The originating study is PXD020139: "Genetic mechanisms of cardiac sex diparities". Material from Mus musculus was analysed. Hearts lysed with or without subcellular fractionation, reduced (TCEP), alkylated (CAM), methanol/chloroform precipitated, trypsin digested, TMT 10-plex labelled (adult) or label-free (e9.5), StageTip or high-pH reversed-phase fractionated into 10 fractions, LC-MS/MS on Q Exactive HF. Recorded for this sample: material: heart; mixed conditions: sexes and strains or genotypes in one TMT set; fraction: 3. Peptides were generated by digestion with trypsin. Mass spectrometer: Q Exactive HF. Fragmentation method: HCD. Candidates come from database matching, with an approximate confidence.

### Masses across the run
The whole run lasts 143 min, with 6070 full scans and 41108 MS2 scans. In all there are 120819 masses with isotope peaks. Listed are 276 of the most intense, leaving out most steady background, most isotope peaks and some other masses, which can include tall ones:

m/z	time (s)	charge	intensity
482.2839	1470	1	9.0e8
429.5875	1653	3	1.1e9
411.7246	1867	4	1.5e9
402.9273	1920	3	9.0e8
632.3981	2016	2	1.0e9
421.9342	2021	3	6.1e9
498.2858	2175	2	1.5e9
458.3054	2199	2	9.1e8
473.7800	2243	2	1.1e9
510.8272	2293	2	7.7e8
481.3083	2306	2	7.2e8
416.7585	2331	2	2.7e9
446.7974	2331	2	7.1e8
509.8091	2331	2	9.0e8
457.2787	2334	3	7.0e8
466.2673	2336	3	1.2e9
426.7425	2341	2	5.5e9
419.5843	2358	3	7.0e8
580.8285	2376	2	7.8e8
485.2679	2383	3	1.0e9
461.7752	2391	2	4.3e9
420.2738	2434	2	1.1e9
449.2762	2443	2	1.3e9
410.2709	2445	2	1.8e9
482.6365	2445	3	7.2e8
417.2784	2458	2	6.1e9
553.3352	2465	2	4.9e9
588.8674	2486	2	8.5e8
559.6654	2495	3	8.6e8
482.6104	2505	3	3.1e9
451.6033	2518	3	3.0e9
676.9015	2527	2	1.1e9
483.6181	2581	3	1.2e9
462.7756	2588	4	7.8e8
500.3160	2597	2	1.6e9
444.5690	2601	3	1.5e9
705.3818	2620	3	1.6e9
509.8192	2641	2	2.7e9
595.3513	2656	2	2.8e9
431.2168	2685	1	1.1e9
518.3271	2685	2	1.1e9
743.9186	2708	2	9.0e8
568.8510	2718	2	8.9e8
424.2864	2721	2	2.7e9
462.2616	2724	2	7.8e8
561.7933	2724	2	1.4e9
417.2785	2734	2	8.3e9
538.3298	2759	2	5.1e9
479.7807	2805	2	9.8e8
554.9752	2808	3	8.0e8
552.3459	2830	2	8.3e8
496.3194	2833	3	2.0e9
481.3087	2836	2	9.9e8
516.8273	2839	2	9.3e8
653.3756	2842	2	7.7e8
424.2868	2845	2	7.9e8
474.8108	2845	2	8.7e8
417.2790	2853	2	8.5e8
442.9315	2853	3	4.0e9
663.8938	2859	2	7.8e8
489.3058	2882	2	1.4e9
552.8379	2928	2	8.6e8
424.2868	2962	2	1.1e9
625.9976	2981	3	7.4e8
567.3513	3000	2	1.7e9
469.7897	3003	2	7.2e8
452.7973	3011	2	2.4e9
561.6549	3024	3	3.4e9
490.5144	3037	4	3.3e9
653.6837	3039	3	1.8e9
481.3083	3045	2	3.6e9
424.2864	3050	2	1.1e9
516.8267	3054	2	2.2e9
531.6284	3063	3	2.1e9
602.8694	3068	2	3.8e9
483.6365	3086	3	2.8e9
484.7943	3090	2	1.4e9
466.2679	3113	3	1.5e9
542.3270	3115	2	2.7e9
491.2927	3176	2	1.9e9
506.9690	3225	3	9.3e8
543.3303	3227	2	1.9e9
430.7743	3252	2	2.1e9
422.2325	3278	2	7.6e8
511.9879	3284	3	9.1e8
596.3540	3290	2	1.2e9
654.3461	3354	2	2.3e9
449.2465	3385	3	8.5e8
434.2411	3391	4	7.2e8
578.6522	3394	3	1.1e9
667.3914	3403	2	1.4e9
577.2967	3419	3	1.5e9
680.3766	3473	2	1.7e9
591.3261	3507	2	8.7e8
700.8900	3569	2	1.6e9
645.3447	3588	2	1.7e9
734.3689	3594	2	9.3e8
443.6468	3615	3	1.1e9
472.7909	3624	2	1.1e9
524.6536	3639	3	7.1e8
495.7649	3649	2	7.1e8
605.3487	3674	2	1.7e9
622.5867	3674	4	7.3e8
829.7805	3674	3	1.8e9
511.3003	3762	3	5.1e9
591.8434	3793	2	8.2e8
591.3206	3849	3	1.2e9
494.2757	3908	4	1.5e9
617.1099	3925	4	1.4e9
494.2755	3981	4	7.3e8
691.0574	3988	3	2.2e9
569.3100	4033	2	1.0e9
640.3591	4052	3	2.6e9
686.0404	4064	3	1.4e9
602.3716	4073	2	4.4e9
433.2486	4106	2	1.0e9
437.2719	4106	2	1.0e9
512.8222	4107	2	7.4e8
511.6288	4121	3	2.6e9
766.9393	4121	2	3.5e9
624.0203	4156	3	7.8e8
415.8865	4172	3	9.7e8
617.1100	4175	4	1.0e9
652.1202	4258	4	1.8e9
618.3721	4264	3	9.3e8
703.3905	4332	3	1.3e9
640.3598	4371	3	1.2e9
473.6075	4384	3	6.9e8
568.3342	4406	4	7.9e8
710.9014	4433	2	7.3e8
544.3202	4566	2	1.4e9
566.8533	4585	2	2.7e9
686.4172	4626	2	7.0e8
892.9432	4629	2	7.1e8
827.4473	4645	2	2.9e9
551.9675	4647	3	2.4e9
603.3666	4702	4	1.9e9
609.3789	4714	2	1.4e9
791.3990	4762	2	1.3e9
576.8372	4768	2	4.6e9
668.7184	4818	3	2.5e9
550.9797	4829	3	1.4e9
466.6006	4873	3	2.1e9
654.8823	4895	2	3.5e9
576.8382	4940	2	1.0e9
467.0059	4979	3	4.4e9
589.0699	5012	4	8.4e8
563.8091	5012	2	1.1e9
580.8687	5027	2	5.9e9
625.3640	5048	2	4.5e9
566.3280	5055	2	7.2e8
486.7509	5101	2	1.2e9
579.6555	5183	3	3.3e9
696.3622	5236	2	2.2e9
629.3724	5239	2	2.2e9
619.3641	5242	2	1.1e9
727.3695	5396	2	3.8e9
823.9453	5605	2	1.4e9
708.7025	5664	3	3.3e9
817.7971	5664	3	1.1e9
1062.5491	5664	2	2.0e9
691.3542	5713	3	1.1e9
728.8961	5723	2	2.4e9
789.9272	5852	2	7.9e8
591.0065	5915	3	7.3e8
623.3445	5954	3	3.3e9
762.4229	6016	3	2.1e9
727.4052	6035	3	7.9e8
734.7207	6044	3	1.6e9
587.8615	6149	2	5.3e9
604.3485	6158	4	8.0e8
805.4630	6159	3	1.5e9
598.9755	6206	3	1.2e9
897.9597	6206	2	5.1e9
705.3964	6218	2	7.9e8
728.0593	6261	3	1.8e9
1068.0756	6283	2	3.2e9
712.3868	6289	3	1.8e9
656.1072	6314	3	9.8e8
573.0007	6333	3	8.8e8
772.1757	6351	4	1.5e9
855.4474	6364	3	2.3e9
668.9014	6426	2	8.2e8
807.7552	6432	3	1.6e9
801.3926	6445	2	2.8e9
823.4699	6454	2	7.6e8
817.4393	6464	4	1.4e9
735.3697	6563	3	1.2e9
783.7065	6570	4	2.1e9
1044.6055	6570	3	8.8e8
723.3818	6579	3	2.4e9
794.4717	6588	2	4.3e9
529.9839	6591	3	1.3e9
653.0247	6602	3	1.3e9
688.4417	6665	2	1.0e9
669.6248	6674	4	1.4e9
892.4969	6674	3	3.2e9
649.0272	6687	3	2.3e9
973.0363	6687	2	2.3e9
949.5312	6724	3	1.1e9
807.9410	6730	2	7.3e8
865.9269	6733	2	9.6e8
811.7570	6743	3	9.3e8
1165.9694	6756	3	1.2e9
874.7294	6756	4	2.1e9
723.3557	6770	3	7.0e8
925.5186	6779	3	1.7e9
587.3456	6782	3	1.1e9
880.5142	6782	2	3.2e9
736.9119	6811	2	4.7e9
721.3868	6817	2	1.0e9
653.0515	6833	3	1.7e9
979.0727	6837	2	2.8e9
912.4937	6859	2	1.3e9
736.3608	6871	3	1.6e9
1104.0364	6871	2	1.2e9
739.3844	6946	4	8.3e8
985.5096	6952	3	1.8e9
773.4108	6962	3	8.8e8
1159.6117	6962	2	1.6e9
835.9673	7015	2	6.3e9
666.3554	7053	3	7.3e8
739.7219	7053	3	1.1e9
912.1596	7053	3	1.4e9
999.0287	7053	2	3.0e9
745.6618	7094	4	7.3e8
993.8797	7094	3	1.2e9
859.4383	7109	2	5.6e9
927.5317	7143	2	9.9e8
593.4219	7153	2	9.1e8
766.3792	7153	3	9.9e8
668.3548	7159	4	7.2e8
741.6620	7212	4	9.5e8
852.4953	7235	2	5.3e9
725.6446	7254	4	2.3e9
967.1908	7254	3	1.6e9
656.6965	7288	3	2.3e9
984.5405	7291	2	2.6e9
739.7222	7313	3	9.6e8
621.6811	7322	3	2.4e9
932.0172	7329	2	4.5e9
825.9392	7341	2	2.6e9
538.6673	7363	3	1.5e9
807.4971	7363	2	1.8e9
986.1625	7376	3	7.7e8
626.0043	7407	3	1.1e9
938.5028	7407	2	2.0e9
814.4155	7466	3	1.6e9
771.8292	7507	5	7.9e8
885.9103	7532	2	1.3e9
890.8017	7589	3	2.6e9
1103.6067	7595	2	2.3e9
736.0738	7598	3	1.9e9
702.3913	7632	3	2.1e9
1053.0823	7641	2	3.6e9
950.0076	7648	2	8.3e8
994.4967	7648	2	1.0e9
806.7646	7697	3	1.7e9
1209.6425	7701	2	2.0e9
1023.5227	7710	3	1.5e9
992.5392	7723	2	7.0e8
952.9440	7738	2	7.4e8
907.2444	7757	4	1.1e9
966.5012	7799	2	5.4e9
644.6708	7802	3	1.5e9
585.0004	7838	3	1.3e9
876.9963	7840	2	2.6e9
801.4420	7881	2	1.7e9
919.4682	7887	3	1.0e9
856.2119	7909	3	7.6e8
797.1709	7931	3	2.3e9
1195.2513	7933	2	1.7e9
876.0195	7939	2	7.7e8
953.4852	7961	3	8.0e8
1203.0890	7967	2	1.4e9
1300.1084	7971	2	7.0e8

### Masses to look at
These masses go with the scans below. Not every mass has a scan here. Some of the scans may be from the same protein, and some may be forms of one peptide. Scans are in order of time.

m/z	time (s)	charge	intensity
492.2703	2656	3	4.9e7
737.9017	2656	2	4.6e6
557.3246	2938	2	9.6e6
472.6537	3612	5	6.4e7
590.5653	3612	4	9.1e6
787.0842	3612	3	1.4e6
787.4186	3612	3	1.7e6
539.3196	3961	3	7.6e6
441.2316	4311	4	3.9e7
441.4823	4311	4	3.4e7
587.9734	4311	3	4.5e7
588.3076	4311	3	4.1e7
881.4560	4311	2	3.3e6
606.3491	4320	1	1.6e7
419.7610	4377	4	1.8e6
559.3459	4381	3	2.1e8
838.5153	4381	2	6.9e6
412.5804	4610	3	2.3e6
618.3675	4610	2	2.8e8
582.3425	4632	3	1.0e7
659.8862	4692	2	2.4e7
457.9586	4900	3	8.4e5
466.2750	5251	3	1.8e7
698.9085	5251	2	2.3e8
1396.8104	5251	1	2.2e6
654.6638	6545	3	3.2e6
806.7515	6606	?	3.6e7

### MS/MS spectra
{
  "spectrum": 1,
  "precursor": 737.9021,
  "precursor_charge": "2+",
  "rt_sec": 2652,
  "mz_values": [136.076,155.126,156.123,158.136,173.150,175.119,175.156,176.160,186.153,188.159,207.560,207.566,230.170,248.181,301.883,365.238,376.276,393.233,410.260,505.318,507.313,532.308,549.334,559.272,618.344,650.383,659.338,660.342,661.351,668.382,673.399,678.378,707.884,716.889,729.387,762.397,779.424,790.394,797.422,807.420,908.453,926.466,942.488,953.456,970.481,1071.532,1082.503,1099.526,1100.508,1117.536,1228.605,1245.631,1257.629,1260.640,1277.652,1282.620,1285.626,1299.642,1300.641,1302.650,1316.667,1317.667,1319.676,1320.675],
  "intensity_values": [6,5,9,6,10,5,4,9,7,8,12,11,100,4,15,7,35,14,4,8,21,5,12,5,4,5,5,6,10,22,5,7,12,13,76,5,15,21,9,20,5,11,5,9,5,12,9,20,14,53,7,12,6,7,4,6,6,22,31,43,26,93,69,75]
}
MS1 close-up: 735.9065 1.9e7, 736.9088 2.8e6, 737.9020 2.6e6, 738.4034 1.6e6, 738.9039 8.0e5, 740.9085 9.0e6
Proposed sequence: [TMT6plex]-YREEYEK[TMT6plex]
Estimated probability: 99%
Other candidates: nothing close
Explained peaks:
136.076,Imm-Y
230.170,tag ion
365.238,a1
376.276,y1
393.233,b1
505.318,y2
532.308,b2-NH3
549.334,b2
650.383,a3
661.351,b3-NH3
668.382,y3
678.378,b3
729.387,precursor-NH3²⁺
779.424,a4
790.394,b4-NH3
797.422,y4
807.420,b4
908.453,y5-H2O
926.466,y5
942.488,a5
953.456,b5-NH3
970.481,b5
1071.532,a6
1082.503,b6-NH3
1099.526,b6

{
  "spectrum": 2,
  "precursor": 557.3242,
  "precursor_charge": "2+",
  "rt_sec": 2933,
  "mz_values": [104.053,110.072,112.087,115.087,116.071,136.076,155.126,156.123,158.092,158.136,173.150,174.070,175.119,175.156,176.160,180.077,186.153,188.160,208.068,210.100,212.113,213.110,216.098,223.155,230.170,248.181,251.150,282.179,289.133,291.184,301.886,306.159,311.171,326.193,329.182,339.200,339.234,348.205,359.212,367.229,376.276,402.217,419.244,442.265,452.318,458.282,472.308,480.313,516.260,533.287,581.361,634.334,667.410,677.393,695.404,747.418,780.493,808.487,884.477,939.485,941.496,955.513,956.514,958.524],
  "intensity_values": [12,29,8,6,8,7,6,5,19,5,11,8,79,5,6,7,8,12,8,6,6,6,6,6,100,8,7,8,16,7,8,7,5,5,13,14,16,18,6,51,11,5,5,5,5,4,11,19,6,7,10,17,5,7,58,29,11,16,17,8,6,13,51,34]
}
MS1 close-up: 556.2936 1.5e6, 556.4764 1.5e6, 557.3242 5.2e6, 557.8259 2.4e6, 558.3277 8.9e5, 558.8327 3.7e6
Proposed sequence: [TMT6plex]-HITNLMR
Estimated probability: 99%
Other candidates: nothing close
Explained peaks:
104.053,Imm-M
110.072,Imm-H
112.087,Imm-R-NH3
158.092,y1-NH3
175.119,y1
216.098,int. TN
230.170,tag ion
289.133,y2-NH3
306.159,y2
311.171,int. ITN-H2O
329.182,int. ITN
339.200,b4-H2O²⁺
339.234,a1
348.205,b4²⁺
367.229,b1
402.217,y3-NH3
419.244,y3
442.265,int. ITNL
452.318,a2
480.313,b2
516.260,y4-NH3
533.287,y4
581.361,b3
634.334,y5
667.410,a4
677.393,b4-H2O
695.404,b4
747.418,y6
780.493,a5
808.487,b5

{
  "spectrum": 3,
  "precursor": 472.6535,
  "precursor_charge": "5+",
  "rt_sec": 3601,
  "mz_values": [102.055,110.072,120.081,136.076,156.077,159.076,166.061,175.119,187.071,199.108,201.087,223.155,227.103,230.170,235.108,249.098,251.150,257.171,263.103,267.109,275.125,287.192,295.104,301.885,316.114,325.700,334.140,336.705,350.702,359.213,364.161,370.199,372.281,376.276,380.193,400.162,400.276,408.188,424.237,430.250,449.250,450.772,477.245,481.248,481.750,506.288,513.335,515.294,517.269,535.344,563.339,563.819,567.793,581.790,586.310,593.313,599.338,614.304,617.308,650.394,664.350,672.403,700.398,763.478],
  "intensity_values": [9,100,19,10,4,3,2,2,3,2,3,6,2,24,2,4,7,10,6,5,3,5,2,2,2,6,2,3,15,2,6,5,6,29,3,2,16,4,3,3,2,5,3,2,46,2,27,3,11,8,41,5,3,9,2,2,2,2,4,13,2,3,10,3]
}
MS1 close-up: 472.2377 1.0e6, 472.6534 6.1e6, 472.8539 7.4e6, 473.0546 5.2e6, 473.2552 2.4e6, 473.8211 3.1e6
Proposed sequence: [TMT6plex]-GLYHFDAEAPEHLHHK[TMT6plex]
Estimated probability: 99%
Other candidates: nothing close
Explained peaks:
102.055,Imm-E
110.072,Imm-H
120.081,Imm-F
136.076,Imm-Y
159.076,int. DA-CO
187.071,int. DA
199.108,int. PE-CO
201.087,int. AE
223.155,int. HL-CO
227.103,int. PE
230.170,tag ion
235.108,int. FD-CO
249.098,int. EH-H2O
251.150,int. HL
257.171,y2²⁺
263.103,int. FD
267.109,int. EH
275.125,int. HH
287.192,b1
316.114,int. DAE
325.700,y3²⁺
334.140,int. FDA
350.702,b4²⁺
364.161,int. PEH
372.281,a2
376.276,y1
380.193,int. EHL
400.162,int. HFD
400.276,b2
424.237,b5²⁺
450.772,y5²⁺
477.245,int. PEHL
481.750,b6²⁺
506.288,y6-H2O²⁺
513.335,y2
515.294,y6²⁺
517.269,b7²⁺
535.344,a3
563.339,b3
563.819,y7²⁺
581.790,b8²⁺
599.338,y8²⁺
614.304,int. PEHLH
617.308,b9²⁺
650.394,y3
672.403,a4
700.398,b4
763.478,y4

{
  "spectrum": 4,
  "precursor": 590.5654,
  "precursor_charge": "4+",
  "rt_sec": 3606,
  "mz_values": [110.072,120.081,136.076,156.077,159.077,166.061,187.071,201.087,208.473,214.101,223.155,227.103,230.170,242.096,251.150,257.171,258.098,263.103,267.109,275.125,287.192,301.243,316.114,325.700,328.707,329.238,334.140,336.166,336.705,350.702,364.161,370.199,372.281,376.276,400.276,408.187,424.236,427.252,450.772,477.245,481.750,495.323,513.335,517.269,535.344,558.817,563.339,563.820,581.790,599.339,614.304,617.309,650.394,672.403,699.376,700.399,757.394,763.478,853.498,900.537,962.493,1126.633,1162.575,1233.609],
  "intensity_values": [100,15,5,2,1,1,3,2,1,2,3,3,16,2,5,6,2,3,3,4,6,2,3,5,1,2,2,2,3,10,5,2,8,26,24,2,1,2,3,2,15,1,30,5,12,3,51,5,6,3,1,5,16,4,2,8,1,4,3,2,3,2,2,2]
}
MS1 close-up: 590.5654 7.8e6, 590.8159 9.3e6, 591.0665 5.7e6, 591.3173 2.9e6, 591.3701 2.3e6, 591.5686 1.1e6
The same neutral mass as scan 3, in a different charge state and at about the same time. Recurring here: scan 3's y2, y2²⁺, y3, y3²⁺, y4, y5²⁺, y7²⁺ and y8²⁺.
Proposed sequence: [TMT6plex]-GLYHFDAEAPEHLHHK[TMT6plex]
Estimated probability: 99%
Other candidates: nothing close
Explained peaks:
110.072,Imm-H
120.081,Imm-F
136.076,Imm-Y
159.077,int. DA-CO
187.071,int. DA
201.087,int. AE
223.155,int. HL-CO
227.103,int. PE
230.170,tag ion
251.150,int. HL
257.171,y2²⁺
263.103,int. FD
267.109,int. EH
275.125,int. HH
287.192,b1
316.114,int. DAE
325.700,y3²⁺
334.140,int. FDA
350.702,b4²⁺
364.161,int. PEH
372.281,a2
376.276,y1
400.276,b2
424.236,b5²⁺
450.772,y5²⁺
477.245,int. PEHL
481.750,b6²⁺
495.323,y2-H2O
513.335,y2
517.269,b7²⁺
535.344,a3
563.339,b3
563.820,y7²⁺
581.790,b8²⁺
599.339,y8²⁺
614.304,int. PEHLH
617.309,b9²⁺
650.394,y3
672.403,a4
699.376,y10²⁺
700.399,b4
763.478,y4
900.537,y5
962.493,b6
1126.633,y7
1162.575,b8
1233.609,b9

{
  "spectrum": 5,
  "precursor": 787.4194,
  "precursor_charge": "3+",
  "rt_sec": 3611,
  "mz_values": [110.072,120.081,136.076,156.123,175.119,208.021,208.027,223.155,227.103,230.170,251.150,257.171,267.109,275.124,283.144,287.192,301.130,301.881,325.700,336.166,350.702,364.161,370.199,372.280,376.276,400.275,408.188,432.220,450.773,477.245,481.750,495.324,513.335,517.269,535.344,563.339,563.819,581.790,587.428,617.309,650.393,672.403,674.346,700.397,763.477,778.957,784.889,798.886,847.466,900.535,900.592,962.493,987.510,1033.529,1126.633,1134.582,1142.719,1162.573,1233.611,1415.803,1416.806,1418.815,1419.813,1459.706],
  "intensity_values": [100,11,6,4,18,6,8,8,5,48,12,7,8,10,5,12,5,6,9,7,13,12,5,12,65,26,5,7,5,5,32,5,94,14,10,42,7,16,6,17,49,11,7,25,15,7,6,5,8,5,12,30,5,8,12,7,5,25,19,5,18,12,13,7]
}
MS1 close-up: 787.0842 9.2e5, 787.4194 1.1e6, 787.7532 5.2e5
Proposed sequence: [TMT6plex]-GLYHFDAEAPEHLHHK[TMT6plex] selected as M+1
Estimated probability: 99%
Other candidates: nothing close
Explained peaks:
110.072,Imm-H
120.081,Imm-F
136.076,Imm-Y
223.155,int. HL-CO
227.103,int. PE
230.170,tag ion
251.150,int. HL
257.171,y2²⁺
267.109,int. EH
275.124,int. HH
287.192,b1
301.130,int. YH
325.700,y3²⁺
350.702,b4²⁺
364.161,int. PEH
372.280,a2
376.276,y1
400.275,b2
450.773,y5²⁺
477.245,int. PEHL
481.750,b6²⁺
495.324,y2-H2O
513.335,y2
517.269,b7²⁺
535.344,a3
563.339,b3
563.819,y7²⁺
581.790,b8²⁺
617.309,b9²⁺
650.393,y3
672.403,a4
700.397,b4
763.477,y4
798.886,b12²⁺
847.466,b5
900.535,y5
962.493,b6
1033.529,b7
1126.633,y7
1134.582,a8
1162.573,b8
1233.611,b9
1459.706,b11

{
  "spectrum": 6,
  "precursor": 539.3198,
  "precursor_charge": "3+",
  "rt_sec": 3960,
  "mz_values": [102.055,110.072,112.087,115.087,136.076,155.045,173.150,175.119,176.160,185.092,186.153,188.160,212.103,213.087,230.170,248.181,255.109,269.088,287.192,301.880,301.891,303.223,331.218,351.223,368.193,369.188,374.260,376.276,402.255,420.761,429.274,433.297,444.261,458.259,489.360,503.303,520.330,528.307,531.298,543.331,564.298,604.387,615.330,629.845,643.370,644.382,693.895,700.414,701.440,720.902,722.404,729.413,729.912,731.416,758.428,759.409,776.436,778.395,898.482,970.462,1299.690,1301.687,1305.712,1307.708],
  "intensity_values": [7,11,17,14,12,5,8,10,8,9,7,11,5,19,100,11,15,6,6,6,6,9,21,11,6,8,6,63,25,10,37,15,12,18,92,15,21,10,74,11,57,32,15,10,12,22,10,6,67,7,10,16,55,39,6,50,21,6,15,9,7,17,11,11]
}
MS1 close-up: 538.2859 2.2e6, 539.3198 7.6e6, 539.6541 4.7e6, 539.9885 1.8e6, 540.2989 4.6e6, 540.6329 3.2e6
Proposed sequence: [TMT6plex]-TAELDRPDIK[TMT6plex]
Estimated probability: 99%
Other candidates: nothing close
Explained peaks:
102.055,Imm-E
112.087,Imm-R-NH3
185.092,int. PD-CO
213.087,int. PD
230.170,tag ion
303.223,a1
331.218,b1
351.223,y4²⁺
369.188,int. DRP
374.260,a2
376.276,y1
402.255,b2
420.761,y5-NH3²⁺
429.274,y5²⁺
458.259,b6²⁺
489.360,y2
503.303,a3
531.298,b3
543.331,y7²⁺
564.298,b8²⁺
604.387,y3
643.370,y9²⁺
644.382,b4
701.440,y4
731.416,a5
759.409,b5
898.482,b6-NH3

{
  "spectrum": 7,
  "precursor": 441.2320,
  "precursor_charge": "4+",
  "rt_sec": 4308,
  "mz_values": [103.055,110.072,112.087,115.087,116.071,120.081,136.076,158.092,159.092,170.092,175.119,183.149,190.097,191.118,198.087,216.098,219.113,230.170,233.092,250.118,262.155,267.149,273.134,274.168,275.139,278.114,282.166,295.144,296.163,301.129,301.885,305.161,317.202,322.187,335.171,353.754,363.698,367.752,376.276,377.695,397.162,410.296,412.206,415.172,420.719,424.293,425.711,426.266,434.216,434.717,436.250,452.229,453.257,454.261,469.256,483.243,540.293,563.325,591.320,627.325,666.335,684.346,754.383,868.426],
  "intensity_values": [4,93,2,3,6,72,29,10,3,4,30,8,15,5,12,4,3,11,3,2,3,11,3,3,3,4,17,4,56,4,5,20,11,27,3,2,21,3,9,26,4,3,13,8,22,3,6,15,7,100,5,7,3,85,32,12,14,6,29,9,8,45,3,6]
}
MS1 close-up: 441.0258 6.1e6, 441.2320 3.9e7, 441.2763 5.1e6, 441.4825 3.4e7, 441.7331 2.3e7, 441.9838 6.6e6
Proposed sequence: [TMT6plex]-SHHYNPLGSAFFR
Estimated probability: 99%
Other candidates: nothing close
Explained peaks:
110.072,Imm-H
112.087,Imm-R-NH3
120.081,Imm-F
136.076,Imm-Y
158.092,y1-NH3
175.119,y1
191.118,int. AF-CO
198.087,int. GSA-H2O
216.098,int. GSA
219.113,int. AF
230.170,tag ion
250.118,int. YN-CO
267.149,int. FF-CO
273.134,int. HY-CO
278.114,int. YN
295.144,int. FF
296.163,b3²⁺
301.129,int. HY
305.161,y2-NH3
317.202,b1
322.187,y2
377.695,b4²⁺
415.172,int. HYN
425.711,b5-H2O²⁺
426.266,a2
434.717,b5²⁺
436.250,b2-H2O
452.229,y3-NH3
454.261,b2
469.256,y3
483.243,b6²⁺
540.293,y4
563.325,a3
591.320,b3
627.325,y5
666.335,y6-H2O
684.346,y6
754.383,b4
868.426,b5

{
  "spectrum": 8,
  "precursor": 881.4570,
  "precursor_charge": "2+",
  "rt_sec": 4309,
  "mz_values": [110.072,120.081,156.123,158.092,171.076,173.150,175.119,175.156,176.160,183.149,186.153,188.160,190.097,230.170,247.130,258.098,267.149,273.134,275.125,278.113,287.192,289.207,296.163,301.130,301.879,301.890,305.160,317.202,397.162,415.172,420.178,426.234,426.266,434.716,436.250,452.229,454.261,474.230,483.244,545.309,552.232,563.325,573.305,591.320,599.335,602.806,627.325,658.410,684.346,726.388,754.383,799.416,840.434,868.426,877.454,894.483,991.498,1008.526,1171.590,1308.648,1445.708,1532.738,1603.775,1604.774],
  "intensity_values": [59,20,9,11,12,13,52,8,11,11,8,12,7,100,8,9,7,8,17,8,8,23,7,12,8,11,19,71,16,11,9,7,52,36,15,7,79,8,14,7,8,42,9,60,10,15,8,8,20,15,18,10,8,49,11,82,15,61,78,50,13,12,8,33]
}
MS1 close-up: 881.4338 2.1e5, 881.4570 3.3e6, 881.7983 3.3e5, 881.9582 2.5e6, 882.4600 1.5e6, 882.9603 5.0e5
Same neutral mass as scan 7, at another charge and at about the same time. Shared peaks include that scan's b2, b3, b4, b5, b6²⁺, y1, y5 and y6.
Proposed sequence: [TMT6plex]-SHHYNPLGSAFFR
Estimated probability: 99%
Other candidates: nothing close
Explained peaks:
110.072,Imm-H
120.081,Imm-F
158.092,y1-NH3
175.119,y1
230.170,tag ion
247.130,int. HH-CO
273.134,int. HY-CO
275.125,int. HH
278.113,int. YN
289.207,a1
301.130,int. HY
305.160,y2-NH3
317.202,b1
415.172,int. HYN
426.234,int. PLGSA
426.266,a2
436.250,b2-H2O
452.229,y3-NH3
454.261,b2
483.244,b6²⁺
552.232,int. HHYN
563.325,a3
573.305,b3-H2O
591.320,b3
602.806,b9-H2O²⁺
627.325,y5
684.346,y6
726.388,a4
754.383,b4
840.434,a5
868.426,b5
877.454,y8-NH3
894.483,y8
991.498,y9-NH3
1008.526,y9
1171.590,y10
1308.648,y11
1445.708,y12

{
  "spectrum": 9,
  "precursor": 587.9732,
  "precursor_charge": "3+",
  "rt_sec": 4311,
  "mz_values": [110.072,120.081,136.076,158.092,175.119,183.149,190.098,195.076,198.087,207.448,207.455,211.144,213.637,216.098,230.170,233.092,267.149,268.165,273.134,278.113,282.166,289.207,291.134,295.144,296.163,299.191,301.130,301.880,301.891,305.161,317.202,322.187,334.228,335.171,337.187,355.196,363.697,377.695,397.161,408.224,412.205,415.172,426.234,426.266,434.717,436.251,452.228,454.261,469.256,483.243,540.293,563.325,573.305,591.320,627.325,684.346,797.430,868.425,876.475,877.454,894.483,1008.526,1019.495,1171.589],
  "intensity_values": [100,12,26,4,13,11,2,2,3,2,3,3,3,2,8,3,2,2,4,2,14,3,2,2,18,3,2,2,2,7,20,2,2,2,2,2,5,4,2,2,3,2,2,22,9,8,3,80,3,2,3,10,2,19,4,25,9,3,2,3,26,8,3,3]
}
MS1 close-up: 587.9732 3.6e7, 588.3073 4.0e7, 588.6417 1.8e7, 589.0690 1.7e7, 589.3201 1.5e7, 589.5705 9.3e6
Same neutral mass as scan 7, at another charge and at about the same time. Recurring here: scan 7's b5²⁺, b6²⁺, y1, y2, y3, y4, y5 and y6.
Proposed sequence: [TMT6plex]-SHHYNPLGSAFFR
Estimated probability: 99%
Other candidates: nothing close
Explained peaks:
110.072,Imm-H
120.081,Imm-F
136.076,Imm-Y
158.092,y1-NH3
175.119,y1
183.149,int. PL-CO
198.087,int. GSA-H2O
211.144,int. PL
216.098,int. GSA
230.170,tag ion
267.149,int. FF-CO
268.165,int. PLG
273.134,int. HY-CO
278.113,int. YN
289.207,a1
295.144,int. FF
296.163,b3²⁺
301.130,int. HY
305.161,y2-NH3
317.202,b1
322.187,y2
355.196,int. PLGS
377.695,b4²⁺
415.172,int. HYN
426.234,int. PLGSA
426.266,a2
434.717,b5²⁺
436.251,b2-H2O
452.228,y3-NH3
454.261,b2
469.256,y3
483.243,b6²⁺
540.293,y4
563.325,a3
573.305,b3-H2O
591.320,b3
627.325,y5
684.346,y6
797.430,y7
868.425,b5
876.475,y8-H2O
877.454,y8-NH3
894.483,y8
1008.526,y9
1171.589,y10

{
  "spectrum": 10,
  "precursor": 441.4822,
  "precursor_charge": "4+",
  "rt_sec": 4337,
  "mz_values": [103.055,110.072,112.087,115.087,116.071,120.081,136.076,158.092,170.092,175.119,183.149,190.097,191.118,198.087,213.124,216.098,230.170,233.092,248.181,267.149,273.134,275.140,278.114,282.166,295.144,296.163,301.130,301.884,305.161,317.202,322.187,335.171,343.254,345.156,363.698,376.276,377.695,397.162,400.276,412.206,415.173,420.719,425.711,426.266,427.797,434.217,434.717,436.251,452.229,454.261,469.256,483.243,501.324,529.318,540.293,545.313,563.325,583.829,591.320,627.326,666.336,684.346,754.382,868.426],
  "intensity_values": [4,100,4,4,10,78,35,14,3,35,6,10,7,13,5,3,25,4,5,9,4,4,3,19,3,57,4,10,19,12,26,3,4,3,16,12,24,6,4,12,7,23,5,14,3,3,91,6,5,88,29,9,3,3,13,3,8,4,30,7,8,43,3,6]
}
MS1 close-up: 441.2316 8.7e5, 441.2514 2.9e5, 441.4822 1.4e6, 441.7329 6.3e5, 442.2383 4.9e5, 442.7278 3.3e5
Proposed sequence: [TMT6plex]-SHHYNPLGSAFFR selected as M+1
Estimated probability: 99%
Other candidates: nothing close
Explained peaks:
110.072,Imm-H
112.087,Imm-R-NH3
120.081,Imm-F
136.076,Imm-Y
158.092,y1-NH3
175.119,y1
198.087,int. GSA-H2O
216.098,int. GSA
230.170,tag ion
267.149,int. FF-CO
273.134,int. HY-CO
278.114,int. YN
295.144,int. FF
296.163,b3²⁺
301.130,int. HY
305.161,y2-NH3
317.202,b1
322.187,y2
377.695,b4²⁺
415.173,int. HYN
425.711,b5-H2O²⁺
426.266,a2
434.717,b5²⁺
436.251,b2-H2O
452.229,y3-NH3
454.261,b2
469.256,y3
483.243,b6²⁺
540.293,y4
563.325,a3
591.320,b3
627.326,y5
666.336,y6-H2O
684.346,y6
754.382,b4
868.426,b5

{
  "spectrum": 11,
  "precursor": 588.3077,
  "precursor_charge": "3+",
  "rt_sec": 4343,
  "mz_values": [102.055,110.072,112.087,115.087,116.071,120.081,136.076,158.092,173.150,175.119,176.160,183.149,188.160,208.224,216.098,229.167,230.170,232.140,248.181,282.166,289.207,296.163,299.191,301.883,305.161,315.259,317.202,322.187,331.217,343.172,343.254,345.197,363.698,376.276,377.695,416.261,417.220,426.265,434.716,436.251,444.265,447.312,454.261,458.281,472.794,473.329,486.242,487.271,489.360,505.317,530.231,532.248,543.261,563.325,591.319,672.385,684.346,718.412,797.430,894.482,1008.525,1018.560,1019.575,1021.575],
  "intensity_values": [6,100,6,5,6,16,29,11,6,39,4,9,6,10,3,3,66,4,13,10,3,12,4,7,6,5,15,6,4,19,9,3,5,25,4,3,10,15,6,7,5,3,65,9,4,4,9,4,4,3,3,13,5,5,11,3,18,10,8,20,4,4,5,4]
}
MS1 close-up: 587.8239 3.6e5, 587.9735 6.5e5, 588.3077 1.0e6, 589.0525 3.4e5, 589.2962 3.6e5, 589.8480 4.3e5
Proposed sequence: [TMT6plex]-SHHYNPLGSAFFR selected as M+1
Estimated probability: 99%
Other candidates: nothing close
Explained peaks:
110.072,Imm-H
112.087,Imm-R-NH3
120.081,Imm-F
136.076,Imm-Y
158.092,y1-NH3
175.119,y1
216.098,int. GSA
230.170,tag ion
289.207,a1
296.163,b3²⁺
305.161,y2-NH3
317.202,b1
322.187,y2
377.695,b4²⁺
426.265,a2
434.716,b5²⁺
436.251,b2-H2O
454.261,b2
563.325,a3
591.319,b3
684.346,y6
797.430,y7
894.482,y8
1008.525,y9

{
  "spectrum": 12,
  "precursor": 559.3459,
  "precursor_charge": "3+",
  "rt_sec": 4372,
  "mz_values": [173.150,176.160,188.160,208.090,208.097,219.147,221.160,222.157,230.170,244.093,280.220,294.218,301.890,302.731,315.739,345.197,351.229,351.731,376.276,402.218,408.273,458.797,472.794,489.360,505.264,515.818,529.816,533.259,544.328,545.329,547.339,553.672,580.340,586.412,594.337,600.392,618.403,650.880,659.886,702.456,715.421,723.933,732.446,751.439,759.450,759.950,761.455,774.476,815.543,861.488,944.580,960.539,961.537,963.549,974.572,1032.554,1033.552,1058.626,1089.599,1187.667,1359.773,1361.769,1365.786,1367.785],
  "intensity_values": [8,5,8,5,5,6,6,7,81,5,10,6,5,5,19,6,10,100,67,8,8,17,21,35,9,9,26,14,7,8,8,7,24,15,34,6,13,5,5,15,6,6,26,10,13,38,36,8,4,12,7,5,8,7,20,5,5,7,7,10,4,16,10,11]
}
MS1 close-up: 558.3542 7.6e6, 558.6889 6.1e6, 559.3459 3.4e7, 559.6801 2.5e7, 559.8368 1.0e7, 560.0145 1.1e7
Proposed sequence: [TMT6plex]-K[TMT6plex]DLENEIK[TMT6plex]
Estimated probability: 99%
Other candidates: nothing close
Explained peaks:
230.170,tag ion
244.093,int. EN
294.218,b1²⁺
351.731,b2²⁺
376.276,y1
408.273,b3²⁺
472.794,b4²⁺
489.360,y2
529.816,b5²⁺
553.672,precursor-NH3³⁺
594.337,b6²⁺
600.392,y3-H2O
618.403,y3
650.880,b7²⁺
702.456,b2
715.421,y4-NH3
732.446,y4
815.543,b3
861.488,y5
944.580,b4
974.572,y6
1058.626,b5
1089.599,y7
1187.667,b6

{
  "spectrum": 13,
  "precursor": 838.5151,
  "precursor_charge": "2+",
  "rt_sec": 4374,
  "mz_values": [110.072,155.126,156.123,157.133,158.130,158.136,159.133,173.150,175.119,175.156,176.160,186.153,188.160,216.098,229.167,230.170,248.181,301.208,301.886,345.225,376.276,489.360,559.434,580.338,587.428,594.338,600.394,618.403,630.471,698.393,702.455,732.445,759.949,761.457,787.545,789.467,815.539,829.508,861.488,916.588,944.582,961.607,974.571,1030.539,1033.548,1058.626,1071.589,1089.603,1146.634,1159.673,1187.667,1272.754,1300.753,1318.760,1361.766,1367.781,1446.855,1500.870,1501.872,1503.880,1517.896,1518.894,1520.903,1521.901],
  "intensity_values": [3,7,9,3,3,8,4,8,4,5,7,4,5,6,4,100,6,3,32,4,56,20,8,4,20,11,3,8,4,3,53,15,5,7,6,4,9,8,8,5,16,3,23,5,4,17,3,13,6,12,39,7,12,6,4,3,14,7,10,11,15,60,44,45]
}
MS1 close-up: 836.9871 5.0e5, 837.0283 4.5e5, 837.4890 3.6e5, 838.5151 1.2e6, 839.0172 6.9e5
The same neutral mass as scan 12, in a different charge state and at about the same time. The peaks in common include that scan's b6²⁺, y1, y2, y3, y4, y5, y6 and y7.
Proposed sequence: [TMT6plex]-K[TMT6plex]DLENEIK[TMT6plex]
Estimated probability: 99%
Other candidates: nothing close
Explained peaks:
230.170,tag ion
376.276,y1
489.360,y2
559.434,a1
587.428,b1
594.338,b6²⁺
600.394,y3-H2O
618.403,y3
702.455,b2
732.445,y4
787.545,a3
815.539,b3
829.508,precursor-H2O²⁺
861.488,y5
916.588,a4
944.582,b4
974.571,y6
1058.626,b5
1071.589,y7-H2O
1089.603,y7
1159.673,a6
1187.667,b6
1272.754,a7
1300.753,b7

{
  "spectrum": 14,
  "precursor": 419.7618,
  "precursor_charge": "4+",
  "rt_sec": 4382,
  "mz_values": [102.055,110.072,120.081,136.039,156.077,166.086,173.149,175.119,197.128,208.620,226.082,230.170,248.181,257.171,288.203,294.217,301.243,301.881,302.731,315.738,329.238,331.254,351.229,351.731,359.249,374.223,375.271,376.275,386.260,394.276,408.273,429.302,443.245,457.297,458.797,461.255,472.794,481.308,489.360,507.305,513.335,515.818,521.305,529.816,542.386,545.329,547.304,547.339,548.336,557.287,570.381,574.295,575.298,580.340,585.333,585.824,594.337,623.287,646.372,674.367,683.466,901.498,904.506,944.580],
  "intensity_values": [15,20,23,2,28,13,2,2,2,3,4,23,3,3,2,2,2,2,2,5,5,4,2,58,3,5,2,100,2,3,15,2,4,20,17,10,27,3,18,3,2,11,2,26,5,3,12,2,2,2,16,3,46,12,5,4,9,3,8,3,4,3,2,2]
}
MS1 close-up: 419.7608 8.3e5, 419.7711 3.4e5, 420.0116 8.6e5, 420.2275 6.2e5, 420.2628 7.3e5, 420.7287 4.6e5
The same neutral mass as scan 12, in a different charge state and at about the same time. The peaks in common include that scan's b2²⁺, b3²⁺, b4, b4²⁺, b5²⁺, b6²⁺, y1 and y2.
Proposed sequence: [TMT6plex]-K[TMT6plex]DLENEIK[TMT6plex]
Estimated probability: 99%
Other candidates: nothing close
Explained peaks:
102.055,Imm-E
230.170,tag ion
294.217,b1²⁺
351.731,b2²⁺
359.249,y1-NH3
376.275,y1
408.273,b3²⁺
472.794,b4²⁺
489.360,y2
521.305,b5-NH3²⁺
529.816,b5²⁺
585.333,b6-H2O²⁺
585.824,b6-NH3²⁺
594.337,b6²⁺
944.580,b4

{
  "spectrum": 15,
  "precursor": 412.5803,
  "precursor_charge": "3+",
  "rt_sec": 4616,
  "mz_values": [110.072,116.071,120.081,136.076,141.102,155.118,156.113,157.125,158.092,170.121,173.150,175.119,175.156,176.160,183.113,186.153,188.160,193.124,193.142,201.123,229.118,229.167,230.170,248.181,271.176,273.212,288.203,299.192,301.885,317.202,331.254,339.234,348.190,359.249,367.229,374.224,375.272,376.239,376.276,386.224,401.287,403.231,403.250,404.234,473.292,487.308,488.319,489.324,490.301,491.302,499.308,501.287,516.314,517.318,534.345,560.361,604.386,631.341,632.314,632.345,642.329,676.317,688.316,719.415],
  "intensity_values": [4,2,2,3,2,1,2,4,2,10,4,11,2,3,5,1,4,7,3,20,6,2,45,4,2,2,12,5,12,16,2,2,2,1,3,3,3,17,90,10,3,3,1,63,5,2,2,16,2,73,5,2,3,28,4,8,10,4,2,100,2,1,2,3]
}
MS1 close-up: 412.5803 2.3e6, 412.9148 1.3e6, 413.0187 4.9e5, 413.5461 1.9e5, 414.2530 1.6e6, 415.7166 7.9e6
Proposed sequence: [TMT6plex]-SSLDLDK[TMT6plex]
Estimated probability: 99%
Other candidates: nothing close
Explained peaks:
183.113,int. SL-H2O
201.123,int. SL
229.118,int. LD
230.170,tag ion
317.202,b1
359.249,y1-NH3
376.239,a2
376.276,y1
386.224,b2-H2O
404.234,b2
473.292,y2-H2O
489.324,a3
491.302,y2
499.308,b3-H2O
517.318,b3
604.386,y3
632.345,b4
719.415,y4

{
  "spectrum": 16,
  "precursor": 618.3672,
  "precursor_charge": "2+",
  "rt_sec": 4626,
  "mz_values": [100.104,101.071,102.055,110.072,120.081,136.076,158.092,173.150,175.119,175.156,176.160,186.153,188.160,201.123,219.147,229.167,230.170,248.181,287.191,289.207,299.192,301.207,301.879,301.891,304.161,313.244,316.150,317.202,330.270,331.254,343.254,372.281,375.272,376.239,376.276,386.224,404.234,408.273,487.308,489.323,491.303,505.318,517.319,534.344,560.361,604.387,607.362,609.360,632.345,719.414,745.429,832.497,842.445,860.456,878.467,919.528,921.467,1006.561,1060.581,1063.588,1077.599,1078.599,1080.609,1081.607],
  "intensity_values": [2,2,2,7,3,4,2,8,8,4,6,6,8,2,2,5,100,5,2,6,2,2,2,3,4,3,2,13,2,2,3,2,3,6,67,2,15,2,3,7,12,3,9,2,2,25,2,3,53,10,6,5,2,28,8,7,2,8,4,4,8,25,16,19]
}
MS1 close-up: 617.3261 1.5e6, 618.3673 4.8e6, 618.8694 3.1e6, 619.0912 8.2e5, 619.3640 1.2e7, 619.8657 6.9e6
Same neutral mass as scan 15, in a different charge state and at about the same time. The peaks in common include that scan's b1, b2, b3, b4, y1, y2, y3 and y4.
Proposed sequence: [TMT6plex]-SSLDLDK[TMT6plex]
Estimated probability: 99%
Other candidates: nothing close
Explained peaks:
201.123,int. SL
230.170,tag ion
289.207,a1
316.150,int. SLD
317.202,b1
376.239,a2
376.276,y1
386.224,b2-H2O
404.234,b2
489.323,a3
491.303,y2
517.319,b3
604.387,y3
609.360,precursor-H2O²⁺
632.345,b4
719.414,y4
745.429,b5
832.497,y5
842.445,b6-H2O
860.456,b6
919.528,y6

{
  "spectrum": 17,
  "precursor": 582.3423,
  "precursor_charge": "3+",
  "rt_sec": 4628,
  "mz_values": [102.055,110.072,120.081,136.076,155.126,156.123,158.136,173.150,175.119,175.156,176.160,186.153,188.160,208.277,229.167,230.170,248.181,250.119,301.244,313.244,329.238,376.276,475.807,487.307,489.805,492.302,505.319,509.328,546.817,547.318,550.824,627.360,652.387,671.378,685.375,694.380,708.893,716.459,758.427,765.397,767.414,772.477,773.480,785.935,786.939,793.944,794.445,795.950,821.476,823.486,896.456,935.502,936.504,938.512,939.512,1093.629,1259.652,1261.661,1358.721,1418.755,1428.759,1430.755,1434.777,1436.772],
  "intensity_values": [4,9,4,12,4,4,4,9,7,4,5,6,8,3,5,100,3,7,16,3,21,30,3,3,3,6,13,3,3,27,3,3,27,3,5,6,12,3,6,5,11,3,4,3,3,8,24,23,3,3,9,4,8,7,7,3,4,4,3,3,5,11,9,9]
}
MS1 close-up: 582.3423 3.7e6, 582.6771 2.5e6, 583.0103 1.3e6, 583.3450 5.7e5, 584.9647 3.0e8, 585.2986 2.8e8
Proposed sequence: [TMT6plex]-VYK[TMT6plex]EDFEK[TMT6plex]
Estimated probability: 99%
Other candidates: nothing close
Explained peaks:
102.055,Imm-E
120.081,Imm-F
136.076,Imm-Y
230.170,tag ion
301.244,a1
329.238,b1
376.276,y1
487.307,y2-H2O
489.805,b4²⁺
492.302,b2
505.319,y2
547.318,b5²⁺
627.360,y6²⁺
652.387,y3
685.375,b7²⁺
708.893,y7²⁺
765.397,int. YK[TMT6plex]ED
767.414,y4
896.456,y5
1093.629,b5

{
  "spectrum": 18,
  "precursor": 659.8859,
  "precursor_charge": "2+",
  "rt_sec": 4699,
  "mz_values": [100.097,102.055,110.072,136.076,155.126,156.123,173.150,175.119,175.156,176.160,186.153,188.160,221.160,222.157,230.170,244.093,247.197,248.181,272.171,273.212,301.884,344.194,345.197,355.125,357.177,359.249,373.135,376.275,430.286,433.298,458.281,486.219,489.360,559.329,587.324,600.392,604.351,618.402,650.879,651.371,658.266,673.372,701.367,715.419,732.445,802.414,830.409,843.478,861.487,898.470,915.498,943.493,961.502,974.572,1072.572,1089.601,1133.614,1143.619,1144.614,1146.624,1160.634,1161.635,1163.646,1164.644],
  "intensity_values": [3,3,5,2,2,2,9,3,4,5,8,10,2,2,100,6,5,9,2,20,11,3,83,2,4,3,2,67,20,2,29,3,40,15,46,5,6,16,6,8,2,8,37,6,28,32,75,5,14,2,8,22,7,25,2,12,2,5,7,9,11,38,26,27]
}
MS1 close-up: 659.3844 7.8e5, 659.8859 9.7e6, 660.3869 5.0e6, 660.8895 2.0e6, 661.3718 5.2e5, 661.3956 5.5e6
Compared with scan 13, this peptide measures about 357.26 Da lighter. The peaks in common include that scan's y1, y2, y3, y4, y5 and y6. Moved by the same mass: scan 13's b2 to 345.197 (b1 here), b3 to 458.281 (b2 here), b4 to 587.324 (b3 here), b5 to 701.367 (b4 here), b6 to 830.409 (b5 here).
Proposed sequence: [TMT6plex]-DLENEIK[TMT6plex]
Estimated probability: 99%
Other candidates: nothing close
Explained peaks:
102.055,Imm-E
230.170,tag ion
244.093,int. EN
345.197,b1
355.125,int. ENE-H2O
357.177,int. LEN
359.249,y1-NH3
373.135,int. ENE
376.275,y1
430.286,a2
458.281,b2
486.219,int. LENE
489.360,y2
559.329,a3
587.324,b3
600.392,y3-H2O
618.402,y3
650.879,precursor-H2O²⁺
651.371,precursor-NH3²⁺
673.372,a4
701.367,b4
715.419,y4-NH3
732.445,y4
802.414,a5
830.409,b5
843.478,y5-H2O
861.487,y5
915.498,a6
943.493,b6
974.572,y6

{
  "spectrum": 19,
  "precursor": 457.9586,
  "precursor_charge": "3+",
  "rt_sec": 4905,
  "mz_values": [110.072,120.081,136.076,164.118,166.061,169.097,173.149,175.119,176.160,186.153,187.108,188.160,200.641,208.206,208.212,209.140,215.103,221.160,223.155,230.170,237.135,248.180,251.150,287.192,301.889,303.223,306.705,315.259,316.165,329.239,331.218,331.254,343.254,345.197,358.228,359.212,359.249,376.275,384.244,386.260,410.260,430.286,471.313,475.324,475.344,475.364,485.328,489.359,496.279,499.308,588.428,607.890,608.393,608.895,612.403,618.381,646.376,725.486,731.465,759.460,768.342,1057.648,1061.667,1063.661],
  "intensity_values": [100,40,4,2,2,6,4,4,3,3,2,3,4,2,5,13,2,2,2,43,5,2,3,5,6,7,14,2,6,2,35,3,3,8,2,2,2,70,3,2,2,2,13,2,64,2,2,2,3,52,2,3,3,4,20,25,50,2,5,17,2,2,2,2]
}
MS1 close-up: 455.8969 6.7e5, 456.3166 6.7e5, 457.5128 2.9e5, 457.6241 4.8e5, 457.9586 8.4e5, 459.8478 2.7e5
Proposed sequence: [TMT6plex]-TPAFLHVK[TMT6plex] selected as M+1
Estimated probability: 99%
Other candidates: nothing close
Explained peaks:
110.072,Imm-H
120.081,Imm-F
169.097,int. PA
209.140,int. HV-CO
223.155,int. LH-CO
230.170,tag ion
237.135,int. HV
251.150,int. LH
303.223,a1
306.705,y3²⁺
316.165,int. PAF
331.218,b1
359.249,y1-NH3
376.275,y1
410.260,b2-H2O
471.313,a3
475.344,y2
499.308,b3
612.403,y3
618.381,a4
646.376,b4
725.486,y4
731.465,a5
759.460,b5

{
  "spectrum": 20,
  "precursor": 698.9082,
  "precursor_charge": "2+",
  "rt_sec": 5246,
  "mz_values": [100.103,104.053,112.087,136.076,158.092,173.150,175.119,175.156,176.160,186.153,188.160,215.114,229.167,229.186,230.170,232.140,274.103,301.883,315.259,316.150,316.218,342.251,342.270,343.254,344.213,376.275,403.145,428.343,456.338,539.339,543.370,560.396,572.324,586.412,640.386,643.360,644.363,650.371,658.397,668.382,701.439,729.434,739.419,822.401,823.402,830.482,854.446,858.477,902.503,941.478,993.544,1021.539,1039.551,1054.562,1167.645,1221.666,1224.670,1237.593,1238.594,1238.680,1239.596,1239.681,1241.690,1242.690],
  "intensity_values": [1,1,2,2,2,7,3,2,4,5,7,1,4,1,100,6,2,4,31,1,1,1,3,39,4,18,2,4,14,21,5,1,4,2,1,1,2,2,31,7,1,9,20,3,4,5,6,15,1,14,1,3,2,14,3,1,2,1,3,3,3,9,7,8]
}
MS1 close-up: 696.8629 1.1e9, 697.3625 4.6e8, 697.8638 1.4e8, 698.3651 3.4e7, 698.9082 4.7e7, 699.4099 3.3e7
Proposed sequence: [TMT6plex]-IISDAEYK[TMT6plex]
Estimated probability: 99%
Other candidates: nothing close
Explained peaks:
136.076,Imm-Y
230.170,tag ion
274.103,int. SDA
315.259,a1
316.150,int. ISD
343.254,b1
376.275,y1
403.145,int. SDAE
428.343,a2
456.338,b2
539.339,y2
543.370,b3
640.386,b4-H2O
650.371,y3-H2O
658.397,b4
668.382,y3
701.439,a5
729.434,b5
739.419,y4
830.482,a6
854.446,y5
858.477,b6
941.478,y6
993.544,a7
1021.539,b7
1054.562,y7

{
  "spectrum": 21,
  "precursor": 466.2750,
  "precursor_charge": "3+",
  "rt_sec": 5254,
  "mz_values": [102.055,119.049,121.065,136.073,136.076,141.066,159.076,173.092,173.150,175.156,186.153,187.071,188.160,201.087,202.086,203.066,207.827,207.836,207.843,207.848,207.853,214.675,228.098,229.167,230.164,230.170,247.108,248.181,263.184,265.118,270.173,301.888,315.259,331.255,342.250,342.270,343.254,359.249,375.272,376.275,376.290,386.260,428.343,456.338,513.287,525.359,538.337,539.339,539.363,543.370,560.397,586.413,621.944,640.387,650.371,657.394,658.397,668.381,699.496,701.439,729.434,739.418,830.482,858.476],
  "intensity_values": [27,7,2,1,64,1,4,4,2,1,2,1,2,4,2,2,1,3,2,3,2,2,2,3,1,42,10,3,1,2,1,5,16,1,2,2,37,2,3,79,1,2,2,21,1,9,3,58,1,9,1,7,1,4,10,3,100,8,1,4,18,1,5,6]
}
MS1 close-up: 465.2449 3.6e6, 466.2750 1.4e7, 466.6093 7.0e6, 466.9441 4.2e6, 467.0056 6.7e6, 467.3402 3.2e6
The same neutral mass as scan 20, at another charge and at about the same time. Shared peaks include scan 20's b3, b4, b5, b6, y1, y2, y3 and y4.
Proposed sequence: [TMT6plex]-IISDAEYK[TMT6plex]
Estimated probability: 99%
Other candidates: nothing close
Explained peaks:
102.055,Imm-E
136.076,Imm-Y
159.076,int. DA-CO
173.092,int. AE-CO
187.071,int. DA
201.087,int. AE
203.066,int. SD
230.170,tag ion
270.173,y2²⁺
315.259,a1
343.254,b1
359.249,y1-NH3
376.275,y1
428.343,a2
456.338,b2
525.359,b3-H2O
539.339,y2
543.370,b3
640.387,b4-H2O
650.371,y3-H2O
658.397,b4
668.381,y3
701.439,a5
729.434,b5
739.418,y4
830.482,a6
858.476,b6

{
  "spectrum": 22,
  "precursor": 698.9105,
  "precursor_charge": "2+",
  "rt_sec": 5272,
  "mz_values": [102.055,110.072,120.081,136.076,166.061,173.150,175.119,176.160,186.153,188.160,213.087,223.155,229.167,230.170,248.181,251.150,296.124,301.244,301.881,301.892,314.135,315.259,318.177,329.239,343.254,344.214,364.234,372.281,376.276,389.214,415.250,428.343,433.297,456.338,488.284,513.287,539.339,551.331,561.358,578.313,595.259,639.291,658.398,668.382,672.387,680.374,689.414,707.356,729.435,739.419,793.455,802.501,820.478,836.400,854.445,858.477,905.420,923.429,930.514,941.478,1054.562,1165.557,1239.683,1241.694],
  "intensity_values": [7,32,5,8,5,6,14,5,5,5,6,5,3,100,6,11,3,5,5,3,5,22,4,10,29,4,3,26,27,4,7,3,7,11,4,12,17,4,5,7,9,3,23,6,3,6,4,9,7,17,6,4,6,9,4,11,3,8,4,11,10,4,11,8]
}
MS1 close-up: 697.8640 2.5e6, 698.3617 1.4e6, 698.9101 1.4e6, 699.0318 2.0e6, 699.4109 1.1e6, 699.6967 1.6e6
The same neutral mass as scan 21, at another charge and at about the same time. Shared peaks include that scan's b2, b4, b5, b6, y1, y2, y3 and y4.
Proposed sequence: [TMT6plex]-IISDAEYK[TMT6plex]
Estimated probability: 99%
Other candidates: nothing close
Explained peaks:
102.055,Imm-E
136.076,Imm-Y
230.170,tag ion
315.259,a1
343.254,b1
376.276,y1
428.343,a2
456.338,b2
539.339,y2
658.398,b4
668.382,y3
729.435,b5
739.419,y4
854.445,y5
858.477,b6
941.478,y6
1054.562,y7

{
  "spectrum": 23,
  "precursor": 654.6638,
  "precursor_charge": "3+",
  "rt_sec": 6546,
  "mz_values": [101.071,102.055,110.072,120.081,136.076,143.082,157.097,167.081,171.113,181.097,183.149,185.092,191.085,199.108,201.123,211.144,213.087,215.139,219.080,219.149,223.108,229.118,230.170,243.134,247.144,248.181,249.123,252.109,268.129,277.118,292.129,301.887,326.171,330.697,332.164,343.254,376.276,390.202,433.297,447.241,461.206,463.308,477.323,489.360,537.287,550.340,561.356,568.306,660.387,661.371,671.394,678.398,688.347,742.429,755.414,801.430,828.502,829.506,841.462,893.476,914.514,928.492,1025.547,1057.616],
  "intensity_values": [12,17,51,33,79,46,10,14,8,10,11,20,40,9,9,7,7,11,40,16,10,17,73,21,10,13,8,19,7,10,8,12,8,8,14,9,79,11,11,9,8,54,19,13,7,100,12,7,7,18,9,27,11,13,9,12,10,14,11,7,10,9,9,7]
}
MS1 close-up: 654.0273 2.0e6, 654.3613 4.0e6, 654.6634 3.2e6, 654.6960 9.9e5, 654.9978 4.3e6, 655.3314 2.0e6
Proposed sequence: SMLEFVETPSYQSSK[TMT6plex]
Estimated probability: 99%
Other candidates: nothing close
Explained peaks:
101.071,Imm-Q
102.055,Imm-E
120.081,Imm-F
136.076,Imm-Y
157.097,int. PS-CO
167.081,int. PS-H2O
171.113,int. TP-CO
181.097,int. TP-H2O
185.092,int. PS
191.085,a2
199.108,int. TP
201.123,int. VE-CO
215.139,int. LE-CO
219.080,b2
219.149,int. FV-CO
229.118,int. VE
230.170,tag ion
243.134,int. LE
247.144,int. FV
249.123,int. EF-CO
277.118,int. EF
292.129,int. YQ
330.697,y4-H2O²⁺
332.164,b3
376.276,y1
390.202,int. LEF
461.206,b4
463.308,y2
550.340,y3
660.387,y4-H2O
661.371,y4-NH3
678.398,y4
841.462,y5
928.492,y6
1025.547,y7

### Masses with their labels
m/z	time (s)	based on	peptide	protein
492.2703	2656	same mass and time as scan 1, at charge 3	[TMT6plex]-YREEYEK[TMT6plex]	Nebl
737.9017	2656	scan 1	[TMT6plex]-YREEYEK[TMT6plex]	Nebl
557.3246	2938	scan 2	[TMT6plex]-HITNLMR	Nebl
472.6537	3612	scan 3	[TMT6plex]-GLYHFDAEAPEHLHHK[TMT6plex]	Nebl
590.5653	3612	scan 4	[TMT6plex]-GLYHFDAEAPEHLHHK[TMT6plex]	Nebl
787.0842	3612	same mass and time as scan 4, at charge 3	[TMT6plex]-GLYHFDAEAPEHLHHK[TMT6plex]	Nebl
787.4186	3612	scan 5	[TMT6plex]-GLYHFDAEAPEHLHHK[TMT6plex] selected as M+1	Nebl
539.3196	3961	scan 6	[TMT6plex]-TAELDRPDIK[TMT6plex]	Nebl
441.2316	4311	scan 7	[TMT6plex]-SHHYNPLGSAFFR	Nebl
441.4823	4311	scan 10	[TMT6plex]-SHHYNPLGSAFFR selected as M+1	Nebl
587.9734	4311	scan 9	[TMT6plex]-SHHYNPLGSAFFR	Nebl
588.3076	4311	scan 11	[TMT6plex]-SHHYNPLGSAFFR selected as M+1	Nebl
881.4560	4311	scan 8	[TMT6plex]-SHHYNPLGSAFFR	Nebl
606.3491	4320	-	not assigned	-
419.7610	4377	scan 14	[TMT6plex]-K[TMT6plex]DLENEIK[TMT6plex]	Nebl
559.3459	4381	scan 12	[TMT6plex]-K[TMT6plex]DLENEIK[TMT6plex]	Nebl
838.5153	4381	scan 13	[TMT6plex]-K[TMT6plex]DLENEIK[TMT6plex]	Nebl
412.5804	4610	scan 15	[TMT6plex]-SSLDLDK[TMT6plex]	Nebl (or a close relative)
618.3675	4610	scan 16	[TMT6plex]-SSLDLDK[TMT6plex]	Nebl (or a close relative)
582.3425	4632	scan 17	[TMT6plex]-VYK[TMT6plex]EDFEK[TMT6plex]	Nebl
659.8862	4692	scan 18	[TMT6plex]-DLENEIK[TMT6plex]	Nebl
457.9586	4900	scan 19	[TMT6plex]-TPAFLHVK[TMT6plex] selected as M+1	Nebl
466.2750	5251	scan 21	[TMT6plex]-IISDAEYK[TMT6plex]	Nebl
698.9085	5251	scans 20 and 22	[TMT6plex]-IISDAEYK[TMT6plex]	Nebl
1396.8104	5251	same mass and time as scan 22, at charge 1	[TMT6plex]-IISDAEYK[TMT6plex]	Nebl
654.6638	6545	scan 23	SMLEFVETPSYQSSK[TMT6plex]	Nebl
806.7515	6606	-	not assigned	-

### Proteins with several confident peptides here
- Scans 1, 2, 3, 4, 5, 6, 7, 8, 9, 10, 11, 12, 13, 14, 15, 16, 17, 18, 19, 20, 21, 22 and 23: 12 peptides of Nebulette (Nebl, B7ZCI2). These scans cover residues 174-183, 191-198, 243-255, 313-328, 339-345, 350-364, 374-381, 387-408 and 414-421 of its 1014 residues. 1 of the peptides could also come from a close relative.